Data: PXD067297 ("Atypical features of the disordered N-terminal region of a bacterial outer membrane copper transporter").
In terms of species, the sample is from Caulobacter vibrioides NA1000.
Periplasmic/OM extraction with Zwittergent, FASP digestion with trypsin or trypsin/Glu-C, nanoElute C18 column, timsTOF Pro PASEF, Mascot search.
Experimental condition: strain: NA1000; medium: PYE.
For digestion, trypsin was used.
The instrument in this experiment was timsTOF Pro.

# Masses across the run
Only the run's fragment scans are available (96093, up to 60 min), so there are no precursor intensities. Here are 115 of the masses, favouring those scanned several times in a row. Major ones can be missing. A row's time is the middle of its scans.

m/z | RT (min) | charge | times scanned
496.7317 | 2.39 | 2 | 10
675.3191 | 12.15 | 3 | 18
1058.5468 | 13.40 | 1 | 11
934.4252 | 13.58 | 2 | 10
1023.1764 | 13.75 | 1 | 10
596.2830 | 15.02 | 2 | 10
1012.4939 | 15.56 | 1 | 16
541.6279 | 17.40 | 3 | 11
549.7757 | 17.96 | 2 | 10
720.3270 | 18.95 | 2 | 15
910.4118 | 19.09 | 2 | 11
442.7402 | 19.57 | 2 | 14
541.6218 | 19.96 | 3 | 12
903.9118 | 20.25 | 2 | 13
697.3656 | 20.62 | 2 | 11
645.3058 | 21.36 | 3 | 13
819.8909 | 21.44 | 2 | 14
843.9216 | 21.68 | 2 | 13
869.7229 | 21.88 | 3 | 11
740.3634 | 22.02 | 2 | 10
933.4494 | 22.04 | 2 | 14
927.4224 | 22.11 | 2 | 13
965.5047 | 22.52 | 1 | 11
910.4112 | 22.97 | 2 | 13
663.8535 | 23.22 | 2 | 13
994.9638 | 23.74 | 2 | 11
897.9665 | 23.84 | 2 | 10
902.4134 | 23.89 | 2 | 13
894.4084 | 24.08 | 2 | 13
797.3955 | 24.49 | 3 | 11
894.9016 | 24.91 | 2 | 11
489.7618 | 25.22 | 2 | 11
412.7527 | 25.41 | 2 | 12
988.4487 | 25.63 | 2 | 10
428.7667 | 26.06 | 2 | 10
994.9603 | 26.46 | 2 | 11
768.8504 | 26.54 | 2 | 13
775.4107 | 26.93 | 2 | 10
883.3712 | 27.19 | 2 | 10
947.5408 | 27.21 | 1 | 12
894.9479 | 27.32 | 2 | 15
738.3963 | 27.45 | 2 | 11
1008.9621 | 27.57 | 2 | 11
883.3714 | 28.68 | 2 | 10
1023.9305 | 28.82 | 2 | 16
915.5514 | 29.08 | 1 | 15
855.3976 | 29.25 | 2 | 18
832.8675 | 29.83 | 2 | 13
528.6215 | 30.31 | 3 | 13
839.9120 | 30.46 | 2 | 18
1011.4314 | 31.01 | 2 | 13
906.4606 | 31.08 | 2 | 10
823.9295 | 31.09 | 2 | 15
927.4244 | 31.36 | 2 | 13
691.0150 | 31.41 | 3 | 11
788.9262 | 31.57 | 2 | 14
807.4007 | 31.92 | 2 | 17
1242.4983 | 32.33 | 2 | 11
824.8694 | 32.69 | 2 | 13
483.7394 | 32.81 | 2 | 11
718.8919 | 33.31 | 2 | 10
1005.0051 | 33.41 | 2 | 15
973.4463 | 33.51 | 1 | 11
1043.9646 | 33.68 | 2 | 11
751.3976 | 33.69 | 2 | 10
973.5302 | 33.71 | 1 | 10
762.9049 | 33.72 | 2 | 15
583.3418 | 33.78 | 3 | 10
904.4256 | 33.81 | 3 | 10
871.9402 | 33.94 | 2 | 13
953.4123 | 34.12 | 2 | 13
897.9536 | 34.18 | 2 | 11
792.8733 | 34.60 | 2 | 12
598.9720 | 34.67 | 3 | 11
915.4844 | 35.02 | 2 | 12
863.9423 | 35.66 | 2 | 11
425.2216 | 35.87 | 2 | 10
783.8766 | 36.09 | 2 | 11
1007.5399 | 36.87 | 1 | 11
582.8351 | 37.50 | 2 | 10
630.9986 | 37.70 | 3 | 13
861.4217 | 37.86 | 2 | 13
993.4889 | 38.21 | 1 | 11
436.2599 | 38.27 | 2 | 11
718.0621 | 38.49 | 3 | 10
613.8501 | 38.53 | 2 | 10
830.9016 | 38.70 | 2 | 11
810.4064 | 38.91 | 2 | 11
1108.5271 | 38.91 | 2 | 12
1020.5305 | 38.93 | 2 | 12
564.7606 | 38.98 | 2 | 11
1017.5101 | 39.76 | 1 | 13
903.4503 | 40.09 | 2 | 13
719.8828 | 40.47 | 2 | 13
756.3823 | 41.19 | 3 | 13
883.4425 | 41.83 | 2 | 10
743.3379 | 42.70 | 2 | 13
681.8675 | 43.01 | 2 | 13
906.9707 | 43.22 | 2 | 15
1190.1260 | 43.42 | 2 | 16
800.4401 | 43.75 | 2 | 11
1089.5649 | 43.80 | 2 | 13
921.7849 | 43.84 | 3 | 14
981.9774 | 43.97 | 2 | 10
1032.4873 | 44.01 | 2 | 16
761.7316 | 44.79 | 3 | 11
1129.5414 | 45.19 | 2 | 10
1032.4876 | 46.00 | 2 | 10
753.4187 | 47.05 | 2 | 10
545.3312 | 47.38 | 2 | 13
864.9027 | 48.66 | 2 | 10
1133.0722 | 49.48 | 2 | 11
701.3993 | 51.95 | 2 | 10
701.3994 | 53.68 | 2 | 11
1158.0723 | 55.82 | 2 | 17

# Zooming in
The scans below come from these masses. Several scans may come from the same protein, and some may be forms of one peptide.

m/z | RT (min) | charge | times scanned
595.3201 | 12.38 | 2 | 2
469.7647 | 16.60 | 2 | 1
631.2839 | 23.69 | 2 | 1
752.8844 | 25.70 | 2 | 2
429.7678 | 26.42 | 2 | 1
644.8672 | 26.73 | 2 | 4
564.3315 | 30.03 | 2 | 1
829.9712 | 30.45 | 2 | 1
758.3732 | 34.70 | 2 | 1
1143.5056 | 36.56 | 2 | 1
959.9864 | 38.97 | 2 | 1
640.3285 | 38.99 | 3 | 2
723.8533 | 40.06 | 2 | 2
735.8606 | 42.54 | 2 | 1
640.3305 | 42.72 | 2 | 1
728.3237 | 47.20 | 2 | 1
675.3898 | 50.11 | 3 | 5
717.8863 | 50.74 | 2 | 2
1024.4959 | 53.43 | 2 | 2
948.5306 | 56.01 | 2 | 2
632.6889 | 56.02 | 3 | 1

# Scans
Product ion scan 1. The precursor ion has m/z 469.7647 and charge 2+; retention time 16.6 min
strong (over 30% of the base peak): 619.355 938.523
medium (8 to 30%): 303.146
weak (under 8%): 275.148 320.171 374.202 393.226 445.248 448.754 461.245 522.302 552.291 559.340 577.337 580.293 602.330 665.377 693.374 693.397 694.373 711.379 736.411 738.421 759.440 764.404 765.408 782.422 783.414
Possible sequences: {"YRPYLAR": 0.99}
Explained peaks:
ion	m/z
b2-NH3	303.146
b2	320.171
b6-NH3++	374.202
prec-NH3++	461.245
y4	522.302
a4	552.291
b4	580.293
y5-NH3	602.330
y5	619.355
a5	665.377
b5	693.374
a6	736.411
b6	764.404
prec	938.523

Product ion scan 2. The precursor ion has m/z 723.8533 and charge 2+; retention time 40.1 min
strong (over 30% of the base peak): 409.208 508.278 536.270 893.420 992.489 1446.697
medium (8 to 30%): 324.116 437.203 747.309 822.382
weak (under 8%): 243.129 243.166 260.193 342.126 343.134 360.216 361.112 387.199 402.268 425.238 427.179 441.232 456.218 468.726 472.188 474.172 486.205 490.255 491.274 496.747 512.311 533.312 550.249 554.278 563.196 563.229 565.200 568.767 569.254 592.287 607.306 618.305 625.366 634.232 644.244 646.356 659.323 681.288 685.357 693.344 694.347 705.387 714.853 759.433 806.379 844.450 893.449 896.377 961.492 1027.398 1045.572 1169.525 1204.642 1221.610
Possible sequences: {"EPDLVAEC[Carbamidomethyl]MAAIK": 0.99}
Explained peaks:
ion	m/z
y2-NH3	243.166
y2	260.193
b3-H2O	324.116
b3	342.126
y4	402.268
int(PDLV)	425.238
b4-H2O	437.203
y9++	496.747
y5	533.312
b5-H2O	536.270
b5	554.278
b6-H2O	607.306
y12++	659.323
y6	693.344
prec-H2O++	714.853
y7	822.382
y8	893.420
b8-H2O	896.377
y9	992.489
prec	1446.697

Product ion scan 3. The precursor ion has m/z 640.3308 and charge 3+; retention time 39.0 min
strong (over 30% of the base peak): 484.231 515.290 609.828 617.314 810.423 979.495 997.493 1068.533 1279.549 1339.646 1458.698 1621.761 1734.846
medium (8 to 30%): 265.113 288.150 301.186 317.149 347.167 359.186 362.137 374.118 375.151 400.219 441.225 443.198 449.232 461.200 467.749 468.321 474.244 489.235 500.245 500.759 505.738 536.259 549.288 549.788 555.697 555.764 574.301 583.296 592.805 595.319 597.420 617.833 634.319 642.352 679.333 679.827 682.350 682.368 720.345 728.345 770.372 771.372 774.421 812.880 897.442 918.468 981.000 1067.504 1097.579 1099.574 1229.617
Possible sequences: {"ALLYTEMVTSGAVVHGDR": 0.99}
Explained peaks:
ion	m/z
int(TSGA)	317.149
y3	347.167
int(TEM)	362.137
y9++	449.232
y4	484.231
y11++	549.288
y5	583.296
prec-H2O+++	634.319
y13++	679.333
y6	682.368
y8	810.423
y9	897.442
y11	1097.579
y13-H2O	1339.646
y14	1458.698
y15	1621.761
y16	1734.846

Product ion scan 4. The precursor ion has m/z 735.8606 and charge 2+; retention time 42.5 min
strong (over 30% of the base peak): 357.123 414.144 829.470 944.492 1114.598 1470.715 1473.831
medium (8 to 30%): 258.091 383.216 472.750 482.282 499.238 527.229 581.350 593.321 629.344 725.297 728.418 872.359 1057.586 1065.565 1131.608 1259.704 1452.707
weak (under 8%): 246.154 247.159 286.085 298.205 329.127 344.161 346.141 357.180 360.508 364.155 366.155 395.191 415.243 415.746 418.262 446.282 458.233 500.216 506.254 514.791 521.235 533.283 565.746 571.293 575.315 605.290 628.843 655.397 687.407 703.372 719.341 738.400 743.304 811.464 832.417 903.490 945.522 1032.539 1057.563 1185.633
Possible sequences: {"C[Pyro-carbamidomethyl]AAAGIDTFVVHAR": 0.75}
Explained peaks:
ion	m/z
y2	246.154
a3	258.091
b3	286.085
a4	329.127
b4	357.123
y3	383.216
b5	414.144
y7++	415.243
y8++	472.750
y4	482.282
b6	527.229
y5	581.350
y11++	593.321
y12++	628.843
b8-H2O	725.297
y6	728.418
b8	743.304
y7-H2O	811.464
y7	829.470
b9-H2O	872.359
y8	944.492
y9	1057.586
y10	1114.598
y11	1185.633
prec	1470.715

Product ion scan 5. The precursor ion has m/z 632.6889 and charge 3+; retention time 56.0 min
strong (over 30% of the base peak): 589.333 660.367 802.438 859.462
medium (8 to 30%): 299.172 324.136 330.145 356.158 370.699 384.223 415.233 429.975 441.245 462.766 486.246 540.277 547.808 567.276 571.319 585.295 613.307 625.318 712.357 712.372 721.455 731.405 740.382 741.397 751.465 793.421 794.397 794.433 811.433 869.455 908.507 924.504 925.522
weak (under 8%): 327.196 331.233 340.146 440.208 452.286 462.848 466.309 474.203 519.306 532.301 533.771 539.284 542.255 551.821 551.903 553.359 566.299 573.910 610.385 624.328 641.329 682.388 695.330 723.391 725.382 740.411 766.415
Possible sequences: {"QEVGAVVGALLGAAAGSNLAK": 0.99}
Explained peaks:
ion	m/z
int(NLA)	299.172
y3	331.233
b3-NH3	340.146
y5	532.301
b6-H2O	566.299
b6-NH3	567.276
y6-H2O	571.319
y6	589.333
y7	660.367
y8	731.405
b8	740.382
b9-H2O	793.421
b9-NH3	794.397
y9	802.438
b9	811.433
y10	859.462
b10	924.504

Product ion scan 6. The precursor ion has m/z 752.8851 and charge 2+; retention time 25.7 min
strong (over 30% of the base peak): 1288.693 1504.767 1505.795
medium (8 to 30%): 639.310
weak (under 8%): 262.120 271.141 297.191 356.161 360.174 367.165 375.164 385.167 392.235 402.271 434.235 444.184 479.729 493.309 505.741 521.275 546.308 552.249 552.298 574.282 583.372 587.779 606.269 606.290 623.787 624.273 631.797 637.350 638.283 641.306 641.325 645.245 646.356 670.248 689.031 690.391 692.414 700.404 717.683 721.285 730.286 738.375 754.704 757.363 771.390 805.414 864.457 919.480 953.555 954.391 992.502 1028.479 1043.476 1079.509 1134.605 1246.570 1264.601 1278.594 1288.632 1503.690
Possible sequences: {"SEPAKQDAFEAALK": 0.55}
Explained peaks:
ion	m/z
b4-H2O	367.165
b4	385.167
y4	402.271
b10++	552.249
y10-NH3++	552.298
b11++	587.779
b6	641.325
y8	864.457
y9	992.502
y12	1288.693
prec	1504.767

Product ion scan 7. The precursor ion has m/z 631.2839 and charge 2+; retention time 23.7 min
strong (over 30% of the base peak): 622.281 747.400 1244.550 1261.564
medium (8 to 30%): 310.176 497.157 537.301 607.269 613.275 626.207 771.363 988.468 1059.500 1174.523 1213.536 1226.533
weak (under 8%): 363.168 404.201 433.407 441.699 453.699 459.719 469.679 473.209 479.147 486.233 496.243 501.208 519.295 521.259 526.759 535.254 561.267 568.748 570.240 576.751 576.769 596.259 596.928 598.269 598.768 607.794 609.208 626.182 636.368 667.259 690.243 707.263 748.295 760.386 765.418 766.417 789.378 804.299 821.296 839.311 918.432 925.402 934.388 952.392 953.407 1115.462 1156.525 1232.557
Possible sequences: no peptide assigned

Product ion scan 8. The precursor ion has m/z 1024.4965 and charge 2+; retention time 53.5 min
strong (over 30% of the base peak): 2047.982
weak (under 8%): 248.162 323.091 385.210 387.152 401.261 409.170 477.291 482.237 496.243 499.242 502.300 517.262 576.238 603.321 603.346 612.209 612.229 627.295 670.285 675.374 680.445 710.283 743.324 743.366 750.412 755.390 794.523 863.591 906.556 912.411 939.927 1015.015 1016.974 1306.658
Possible sequences: {"IGVDDQDPEESLFTLVDR": 0.90}
Explained peaks:
ion	m/z
b4	385.210
y4	502.300
y5	603.346
b7	743.324
y6	750.412
prec	2047.982

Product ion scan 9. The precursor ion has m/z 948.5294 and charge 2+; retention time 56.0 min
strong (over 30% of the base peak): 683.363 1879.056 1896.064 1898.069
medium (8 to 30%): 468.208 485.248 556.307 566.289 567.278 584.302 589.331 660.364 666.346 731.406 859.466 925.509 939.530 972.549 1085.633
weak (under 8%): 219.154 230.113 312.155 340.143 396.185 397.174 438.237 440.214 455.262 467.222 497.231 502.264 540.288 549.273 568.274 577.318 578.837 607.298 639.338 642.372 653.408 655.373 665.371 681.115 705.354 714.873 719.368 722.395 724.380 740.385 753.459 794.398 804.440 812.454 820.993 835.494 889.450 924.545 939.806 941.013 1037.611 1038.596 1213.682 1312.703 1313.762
Same neutral mass as scan 5, in a different charge state and at about the same time. Recurring here: that scan's b8, y6, y7, y8 and y10.
Possible sequences: {"QEVGAVVGALLGAAAGSNLAK": 0.90}
Explained peaks:
ion	m/z
a2	230.113
b4-H2O	396.185
b4-NH3	397.174
b5-H2O	467.222
b5-NH3	468.208
a6	556.307
b6-H2O	566.289
b6-NH3	567.278
y13++	578.837
b6	584.302
y6	589.331
a7	655.373
y7	660.364
b7-H2O	665.371
b7-NH3	666.346
b7	683.363
b8-H2O	722.395
y8	731.406
b8	740.385
b9-NH3	794.398
y10	859.466
prec-H2O++	939.530
y11	972.549
b11	1037.611
y12	1085.633
y14	1213.682
prec	1896.064

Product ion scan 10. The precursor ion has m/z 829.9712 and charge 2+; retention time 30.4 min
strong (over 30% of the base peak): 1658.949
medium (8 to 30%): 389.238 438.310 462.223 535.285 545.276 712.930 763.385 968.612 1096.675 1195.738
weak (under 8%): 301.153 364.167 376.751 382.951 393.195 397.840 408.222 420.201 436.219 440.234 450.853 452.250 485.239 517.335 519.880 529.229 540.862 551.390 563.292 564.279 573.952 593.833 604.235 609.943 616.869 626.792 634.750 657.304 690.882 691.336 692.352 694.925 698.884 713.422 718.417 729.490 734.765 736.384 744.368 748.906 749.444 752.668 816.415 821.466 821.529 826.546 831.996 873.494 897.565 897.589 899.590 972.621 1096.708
Possible sequences: {"YAQTVQAAPLVKIEK": 0.90}
Explained peaks:
ion	m/z
int(AQT)	301.153
y3	389.238
int(PLVK)	438.310
y4	517.335
a5	535.285
b5-H2O	545.276
int(PLVKI)	551.390
b5	563.292
b6	691.336
y13++	712.930
y6	729.490
b7-H2O	744.368
prec-NH3++	821.466
y7	826.546
y8	897.589
y9	968.612
y10	1096.675
y11	1195.738
prec	1658.949

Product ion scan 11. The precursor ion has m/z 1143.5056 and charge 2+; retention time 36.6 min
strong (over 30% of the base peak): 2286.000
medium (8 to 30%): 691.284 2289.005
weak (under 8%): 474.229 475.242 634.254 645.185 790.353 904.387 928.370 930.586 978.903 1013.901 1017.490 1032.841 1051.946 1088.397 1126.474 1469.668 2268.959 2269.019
Possible sequences: {"IAEDYGYDEVNLNVGC[Carbamidomethyl]PSDR": 0.90}
Explained peaks:
ion	m/z
y4	474.229
y5	634.254
y6	691.284
y7	790.353
y8	904.387
y9	1017.490
prec	2286.000

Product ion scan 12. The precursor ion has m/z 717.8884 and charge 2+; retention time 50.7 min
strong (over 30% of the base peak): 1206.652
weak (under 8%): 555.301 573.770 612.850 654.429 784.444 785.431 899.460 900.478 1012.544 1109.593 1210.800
Possible sequences: {"DIPPLDYALVYR": 0.90}
Explained peaks:
ion	m/z
y9++	555.301
y7	899.460
y8	1012.544
y9	1109.593
y10	1206.652

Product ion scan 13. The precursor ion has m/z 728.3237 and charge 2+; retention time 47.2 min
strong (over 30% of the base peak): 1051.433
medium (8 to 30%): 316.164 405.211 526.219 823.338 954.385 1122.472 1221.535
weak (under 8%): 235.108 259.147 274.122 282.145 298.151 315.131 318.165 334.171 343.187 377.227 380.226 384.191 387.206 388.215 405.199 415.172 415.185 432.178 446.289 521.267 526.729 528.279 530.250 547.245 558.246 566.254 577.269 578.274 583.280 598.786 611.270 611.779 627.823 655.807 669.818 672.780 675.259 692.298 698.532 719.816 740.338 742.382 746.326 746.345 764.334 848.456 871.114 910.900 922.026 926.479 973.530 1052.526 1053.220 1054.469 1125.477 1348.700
Possible sequences: {"FSVAPMMDWTDR": 0.99}
Explained peaks:
ion	m/z
b2	235.108
b3-H2O	316.164
b3	334.171
b4-H2O	387.206
b4	405.211
y8++	526.219
y4	577.269
y10++	611.270
y5	692.298
prec-NH3++	719.816
b7-H2O	746.345
b7	764.334
y6	823.338
y7	954.385
y8	1051.433
y9	1122.472
y10	1221.535

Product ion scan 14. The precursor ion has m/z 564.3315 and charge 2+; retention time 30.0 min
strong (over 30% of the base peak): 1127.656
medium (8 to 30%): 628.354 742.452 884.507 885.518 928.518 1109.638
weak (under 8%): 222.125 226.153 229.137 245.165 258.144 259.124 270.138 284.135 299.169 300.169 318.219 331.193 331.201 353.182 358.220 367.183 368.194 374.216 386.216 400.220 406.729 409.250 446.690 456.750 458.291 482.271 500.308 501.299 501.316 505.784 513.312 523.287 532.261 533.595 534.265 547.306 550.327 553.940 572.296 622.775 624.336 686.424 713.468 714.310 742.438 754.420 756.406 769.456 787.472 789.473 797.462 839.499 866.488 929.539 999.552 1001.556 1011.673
Possible sequences: {"KAWLQGLSPK": 0.99}
Explained peaks:
ion	m/z
y2-H2O	226.153
int(GLS)	258.144
int(LQG)	299.169
y3	331.201
a3	358.220
b3	386.216
b4-NH3	482.271
y5	501.299
y7	742.452
b7	797.462
b8-H2O	866.488
b8	884.507
y8	928.518
y9	999.552
prec	1127.656

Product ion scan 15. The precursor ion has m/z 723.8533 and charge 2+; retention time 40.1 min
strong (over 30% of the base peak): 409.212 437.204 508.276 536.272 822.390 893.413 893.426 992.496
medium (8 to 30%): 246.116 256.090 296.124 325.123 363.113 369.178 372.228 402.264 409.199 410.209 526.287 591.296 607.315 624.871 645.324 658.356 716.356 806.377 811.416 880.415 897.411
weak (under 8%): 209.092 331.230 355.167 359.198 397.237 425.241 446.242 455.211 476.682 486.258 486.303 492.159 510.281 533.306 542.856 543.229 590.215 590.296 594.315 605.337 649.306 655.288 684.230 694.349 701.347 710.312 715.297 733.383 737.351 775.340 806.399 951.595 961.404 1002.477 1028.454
Same precursor as scan 2 and at about the same time. Recurring here: scan 2's y4, y5, y7, y8 and y9.
Possible sequences: {"EPDLVAEC[Carbamidomethyl]MAAIK": 0.99}
Explained peaks:
ion	m/z
b2-H2O	209.092
y3	331.230
int(C[Carbamidomethyl]MA)	363.113
y4	402.264
b4-H2O	437.204
b4	455.211
int(AEC[Carbamidomethyl]M)	492.159
y5	533.306
b5-H2O	536.272
b6-H2O	607.315
y7	822.390
y8	893.426
y9	992.496

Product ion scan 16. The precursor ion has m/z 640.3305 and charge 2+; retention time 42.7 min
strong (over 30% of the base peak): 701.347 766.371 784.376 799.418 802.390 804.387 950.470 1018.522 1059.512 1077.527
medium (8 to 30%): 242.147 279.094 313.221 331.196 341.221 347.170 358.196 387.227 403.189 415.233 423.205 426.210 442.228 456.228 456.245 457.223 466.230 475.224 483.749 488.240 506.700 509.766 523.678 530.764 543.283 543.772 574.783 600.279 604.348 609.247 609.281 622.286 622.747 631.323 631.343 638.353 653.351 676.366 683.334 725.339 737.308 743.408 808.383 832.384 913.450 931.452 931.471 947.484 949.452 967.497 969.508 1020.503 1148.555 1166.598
Possible sequences: {"LGAVDSGTTFQAL": 0.99}
Explained peaks:
ion	m/z
b3	242.147
a4	313.221
y3	331.196
b4	341.221
int(FQA)	347.170
b5	456.245
b6	543.283
prec-H2O++	631.323
b8-H2O	683.334
b8	701.347
b9-H2O	784.376
b9	802.390
b10-H2O	931.452
b10	949.452
y10-H2O	1020.503
b11-H2O	1059.512
b11	1077.527
b12	1148.555

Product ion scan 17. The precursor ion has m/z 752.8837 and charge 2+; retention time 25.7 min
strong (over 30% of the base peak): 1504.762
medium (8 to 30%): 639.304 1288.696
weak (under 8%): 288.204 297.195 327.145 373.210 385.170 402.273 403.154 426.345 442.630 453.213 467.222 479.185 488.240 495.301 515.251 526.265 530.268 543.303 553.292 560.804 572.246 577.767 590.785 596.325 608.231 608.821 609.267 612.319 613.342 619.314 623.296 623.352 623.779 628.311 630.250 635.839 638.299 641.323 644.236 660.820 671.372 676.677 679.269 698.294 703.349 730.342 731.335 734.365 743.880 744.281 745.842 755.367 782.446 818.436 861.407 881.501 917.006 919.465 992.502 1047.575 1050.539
Possible sequences: {"SEPAKQDAFEAALK": 0.99}
Explained peaks:
ion	m/z
int(PAK)	297.195
b4	385.170
y4	402.273
y9-NH3++	488.240
y10++	560.804
y11++	596.325
b12++	623.296
y12-H2O++	635.839
b6	641.323
prec-H2O++	743.880
y9	992.502
y12	1288.696
prec	1504.762

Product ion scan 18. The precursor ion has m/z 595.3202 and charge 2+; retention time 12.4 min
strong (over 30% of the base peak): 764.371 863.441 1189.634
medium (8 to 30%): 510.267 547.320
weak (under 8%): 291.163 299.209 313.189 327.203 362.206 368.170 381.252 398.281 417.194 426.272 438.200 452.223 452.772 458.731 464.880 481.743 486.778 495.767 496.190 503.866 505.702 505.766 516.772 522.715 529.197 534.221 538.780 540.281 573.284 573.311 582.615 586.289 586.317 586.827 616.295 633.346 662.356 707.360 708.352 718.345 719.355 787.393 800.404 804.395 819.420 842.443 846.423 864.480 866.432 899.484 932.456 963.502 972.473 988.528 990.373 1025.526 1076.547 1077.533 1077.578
Possible sequences: {"LGGVVGC[Carbamidomethyl]K[Carbamidomethyl]ASGK": 0.90}
Explained peaks:
ion	m/z
y3	291.163
a4	299.209
int(GGVV)	313.189
b4	327.203
y4	362.206
int(C[Carbamidomethyl]K[Carbamidomethyl]A)	417.194
b5	426.272
y10++	510.267
y11++	538.780
y5	547.320
prec-H2O++	586.317
y6	707.360
y7	764.371
y8-NH3	846.423
y8	863.441
b9	899.484
b11-H2O	1025.526
y11	1076.547
prec	1189.634

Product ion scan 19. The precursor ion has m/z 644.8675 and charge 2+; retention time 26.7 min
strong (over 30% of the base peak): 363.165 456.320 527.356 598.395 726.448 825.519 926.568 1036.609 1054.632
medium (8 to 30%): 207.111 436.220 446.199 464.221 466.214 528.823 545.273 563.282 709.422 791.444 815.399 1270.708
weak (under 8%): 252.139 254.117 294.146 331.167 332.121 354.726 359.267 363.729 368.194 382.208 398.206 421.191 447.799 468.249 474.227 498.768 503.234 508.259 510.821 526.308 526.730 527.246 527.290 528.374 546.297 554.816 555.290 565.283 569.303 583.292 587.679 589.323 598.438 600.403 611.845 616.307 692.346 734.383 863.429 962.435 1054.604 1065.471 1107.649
Compared with scan 10, this peptide measures about 370.21 Da lighter. Shared peaks include that scan's b5. Shifted by that mass: that scan's y9 to 598.395 (y6 here), y11 to 825.519 (y8 here).
Possible sequences: {"YAQTVQAAPLVK": 0.99}
Explained peaks:
ion	m/z
a2	207.111
y3	359.267
b3	363.165
y7++	363.729
int(QAAP)	368.194
a4	436.220
b4-H2O	446.199
y4	456.320
b4	464.221
y5	527.356
b5-H2O	545.273
y11-NH3++	554.816
b5	563.282
y6	598.395
y7-NH3	709.422
y7	726.448
b8-H2O	815.399
y8	825.519
y9	926.568
y10-H2O	1036.609
y10	1054.632
y11-H2O	1107.649

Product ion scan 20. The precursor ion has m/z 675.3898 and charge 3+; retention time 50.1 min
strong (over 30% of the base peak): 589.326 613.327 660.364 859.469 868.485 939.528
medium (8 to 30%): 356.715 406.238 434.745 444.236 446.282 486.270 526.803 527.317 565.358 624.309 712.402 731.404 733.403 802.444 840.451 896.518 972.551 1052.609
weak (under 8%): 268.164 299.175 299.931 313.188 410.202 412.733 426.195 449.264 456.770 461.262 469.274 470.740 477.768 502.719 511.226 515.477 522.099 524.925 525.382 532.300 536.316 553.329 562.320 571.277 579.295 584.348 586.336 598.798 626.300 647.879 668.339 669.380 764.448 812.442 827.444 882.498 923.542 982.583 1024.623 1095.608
Against scan 5, the neutral mass is about 128.10 Da heavier. Shared peaks include that scan's y5, y6, y7, y8, y9 and y10. Moved by the same mass: that scan's b8 to 868.485 (b9 here), b9 to 939.528 (b10 here), b10 to 1052.609 (b11 here).
Possible sequences: {"KQEVGAVVGALLGAAAGSNLAK": 0.99}
Explained peaks:
ion	m/z
int(LGAA)	313.188
b8++	406.238
b9++	434.745
b10-H2O++	461.262
y11-H2O++	477.768
b11++	526.803
y5	532.300
y6	589.326
b6	613.327
y15-H2O++	647.879
y7	660.364
prec-H2O+++	669.380
b7	712.402
y8	731.404
y9	802.444
y10	859.469
b9	868.485
b10	939.528
y11	972.551
b11	1052.609

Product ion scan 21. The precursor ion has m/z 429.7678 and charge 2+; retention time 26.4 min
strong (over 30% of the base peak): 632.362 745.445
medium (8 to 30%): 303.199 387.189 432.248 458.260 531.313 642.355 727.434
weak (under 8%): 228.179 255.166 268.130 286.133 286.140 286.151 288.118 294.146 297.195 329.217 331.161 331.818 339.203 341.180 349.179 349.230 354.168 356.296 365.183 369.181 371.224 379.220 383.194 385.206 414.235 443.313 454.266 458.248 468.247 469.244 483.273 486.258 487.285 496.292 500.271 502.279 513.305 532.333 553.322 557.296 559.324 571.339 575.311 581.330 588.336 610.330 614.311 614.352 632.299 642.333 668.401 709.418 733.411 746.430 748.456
Possible sequences: {"ILTVEGVK": 0.99}
Explained peaks:
ion	m/z
int(VEG-H2O)	268.130
int(VEG)	286.140
y3	303.199
int(VEGV)	385.206
int(TVEG)	387.189
y4-H2O	414.235
y4	432.248
y5-H2O	513.305
y5	531.313
y6-H2O	614.352
y6	632.362
y7-H2O	727.434
y7	745.445

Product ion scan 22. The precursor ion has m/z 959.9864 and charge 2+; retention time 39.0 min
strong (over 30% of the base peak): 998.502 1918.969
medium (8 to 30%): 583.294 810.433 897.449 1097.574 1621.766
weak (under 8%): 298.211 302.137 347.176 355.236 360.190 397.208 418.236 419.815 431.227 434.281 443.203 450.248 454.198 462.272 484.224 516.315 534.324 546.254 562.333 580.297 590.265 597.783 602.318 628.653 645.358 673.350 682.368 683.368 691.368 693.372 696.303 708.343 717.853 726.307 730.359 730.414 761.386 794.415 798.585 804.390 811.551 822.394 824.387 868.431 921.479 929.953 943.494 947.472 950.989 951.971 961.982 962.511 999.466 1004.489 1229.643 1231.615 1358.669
The same neutral mass as scan 3, in a different charge state and at about the same time. Shared peaks include that scan's y4, y5, y6, y8, y9, y11 and y15.
Possible sequences: {"ALLYTEMVTSGAVVHGDR": 0.99}
Explained peaks:
ion	m/z
b3	298.211
y4	484.224
b5	562.333
y5	583.294
b6-H2O	673.350
y6	682.368
b6	691.368
a7	794.415
b7-H2O	804.390
y8	810.433
b7	822.394
y9	897.449
b8	921.479
prec-H2O++	950.989
y10	998.502
y11	1097.574
y15	1621.766
prec	1918.969

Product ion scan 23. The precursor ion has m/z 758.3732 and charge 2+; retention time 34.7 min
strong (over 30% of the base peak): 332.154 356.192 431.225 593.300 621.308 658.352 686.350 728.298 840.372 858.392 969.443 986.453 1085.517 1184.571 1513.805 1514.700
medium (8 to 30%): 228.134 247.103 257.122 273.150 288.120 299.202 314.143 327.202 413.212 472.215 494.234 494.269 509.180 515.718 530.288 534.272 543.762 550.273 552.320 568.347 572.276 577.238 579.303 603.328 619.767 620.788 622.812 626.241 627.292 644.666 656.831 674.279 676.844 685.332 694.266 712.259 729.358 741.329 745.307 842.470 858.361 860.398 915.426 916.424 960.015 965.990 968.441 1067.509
Possible sequences: {"NDQGTGTAIGAVVGAGAG": 0.90}
Explained peaks:
ion	m/z
int(GAV)	228.134
y4-H2O	257.122
int(GAVV)	327.202
y5	332.154
y6	431.225
y7	530.288
y9	658.352
b7	674.279
b8-NH3	728.298
b8	745.307
b9-H2O	840.372
y11	842.470
b9	858.392
b10	915.426
b11-H2O	968.441
b11-NH3	969.443
b11	986.453
b12-H2O	1067.509
b12	1085.517
b13	1184.571

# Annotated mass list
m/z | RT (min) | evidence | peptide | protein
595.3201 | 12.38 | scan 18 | LGGVVGC[Carbamidomethyl]K[Carbamidomethyl]ASGK | SH3 domain protein (A0A0H3CAX6)
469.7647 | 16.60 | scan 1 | YRPYLAR | dusA
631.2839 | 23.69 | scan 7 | unknown | -
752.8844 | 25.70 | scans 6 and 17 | SEPAKQDAFEAALK | Erythromycin esterase family protein (A0A0H3C6M4)
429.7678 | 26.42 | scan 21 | ILTVEGVK | dusA
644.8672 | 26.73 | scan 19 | YAQTVQAAPLVK | SH3 domain protein (A0A0H3CAX6)
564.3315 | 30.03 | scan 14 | KAWLQGLSPK | dusA
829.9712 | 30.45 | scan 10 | YAQTVQAAPLVKIEK | SH3 domain protein (A0A0H3CAX6)
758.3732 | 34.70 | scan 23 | NDQGTGTAIGAVVGAGAG | SH3 domain protein (A0A0H3CAX6)
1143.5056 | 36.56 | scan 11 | IAEDYGYDEVNLNVGC[Carbamidomethyl]PSDR | dusA
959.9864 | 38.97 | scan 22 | ALLYTEMVTSGAVVHGDR | dusA
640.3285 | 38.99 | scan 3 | ALLYTEMVTSGAVVHGDR | dusA
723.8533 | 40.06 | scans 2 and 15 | EPDLVAEC[Carbamidomethyl]MAAIK | dusA
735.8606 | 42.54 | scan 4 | C[Pyro-carbamidomethyl]AAAGIDTFVVHAR (uncertain) | dusA, if the peptide is right
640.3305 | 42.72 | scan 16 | LGAVDSGTTFQAL | SH3 domain protein (A0A0H3CAX6)
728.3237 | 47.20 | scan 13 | FSVAPMMDWTDR | dusA
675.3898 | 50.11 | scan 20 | KQEVGAVVGALLGAAAGSNLAK | SH3 domain protein (A0A0H3CAX6)
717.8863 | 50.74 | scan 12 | DIPPLDYALVYR | dusA
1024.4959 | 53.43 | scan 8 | IGVDDQDPEESLFTLVDR | dusA
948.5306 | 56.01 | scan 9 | QEVGAVVGALLGAAAGSNLAK | SH3 domain protein (A0A0H3CAX6)
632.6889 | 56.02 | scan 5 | QEVGAVVGALLGAAAGSNLAK | SH3 domain protein (A0A0H3CAX6)

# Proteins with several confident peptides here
- Scans 1, 2, 3, 8, 11, 12, 13, 14, 15, 21 and 22: 9 peptides of tRNA-dihydrouridine(20/20a) synthase (dusA, A0A0H3C7X0). These scans cover residues 12-23, 36-53, 84-103, 116-128, 141-158, 173-182, 186-197, 267-273 and 304-311 of its 341 residues. Scan 4 may belong here too.
- Scans 5, 9, 10, 16, 18, 19, 20 and 23: 7 peptides of SH3 domain protein (CCNA_03169, A0A0H3CAX6). These scans cover residues 40-91, 118-132 and 153-165 of its 194 residues.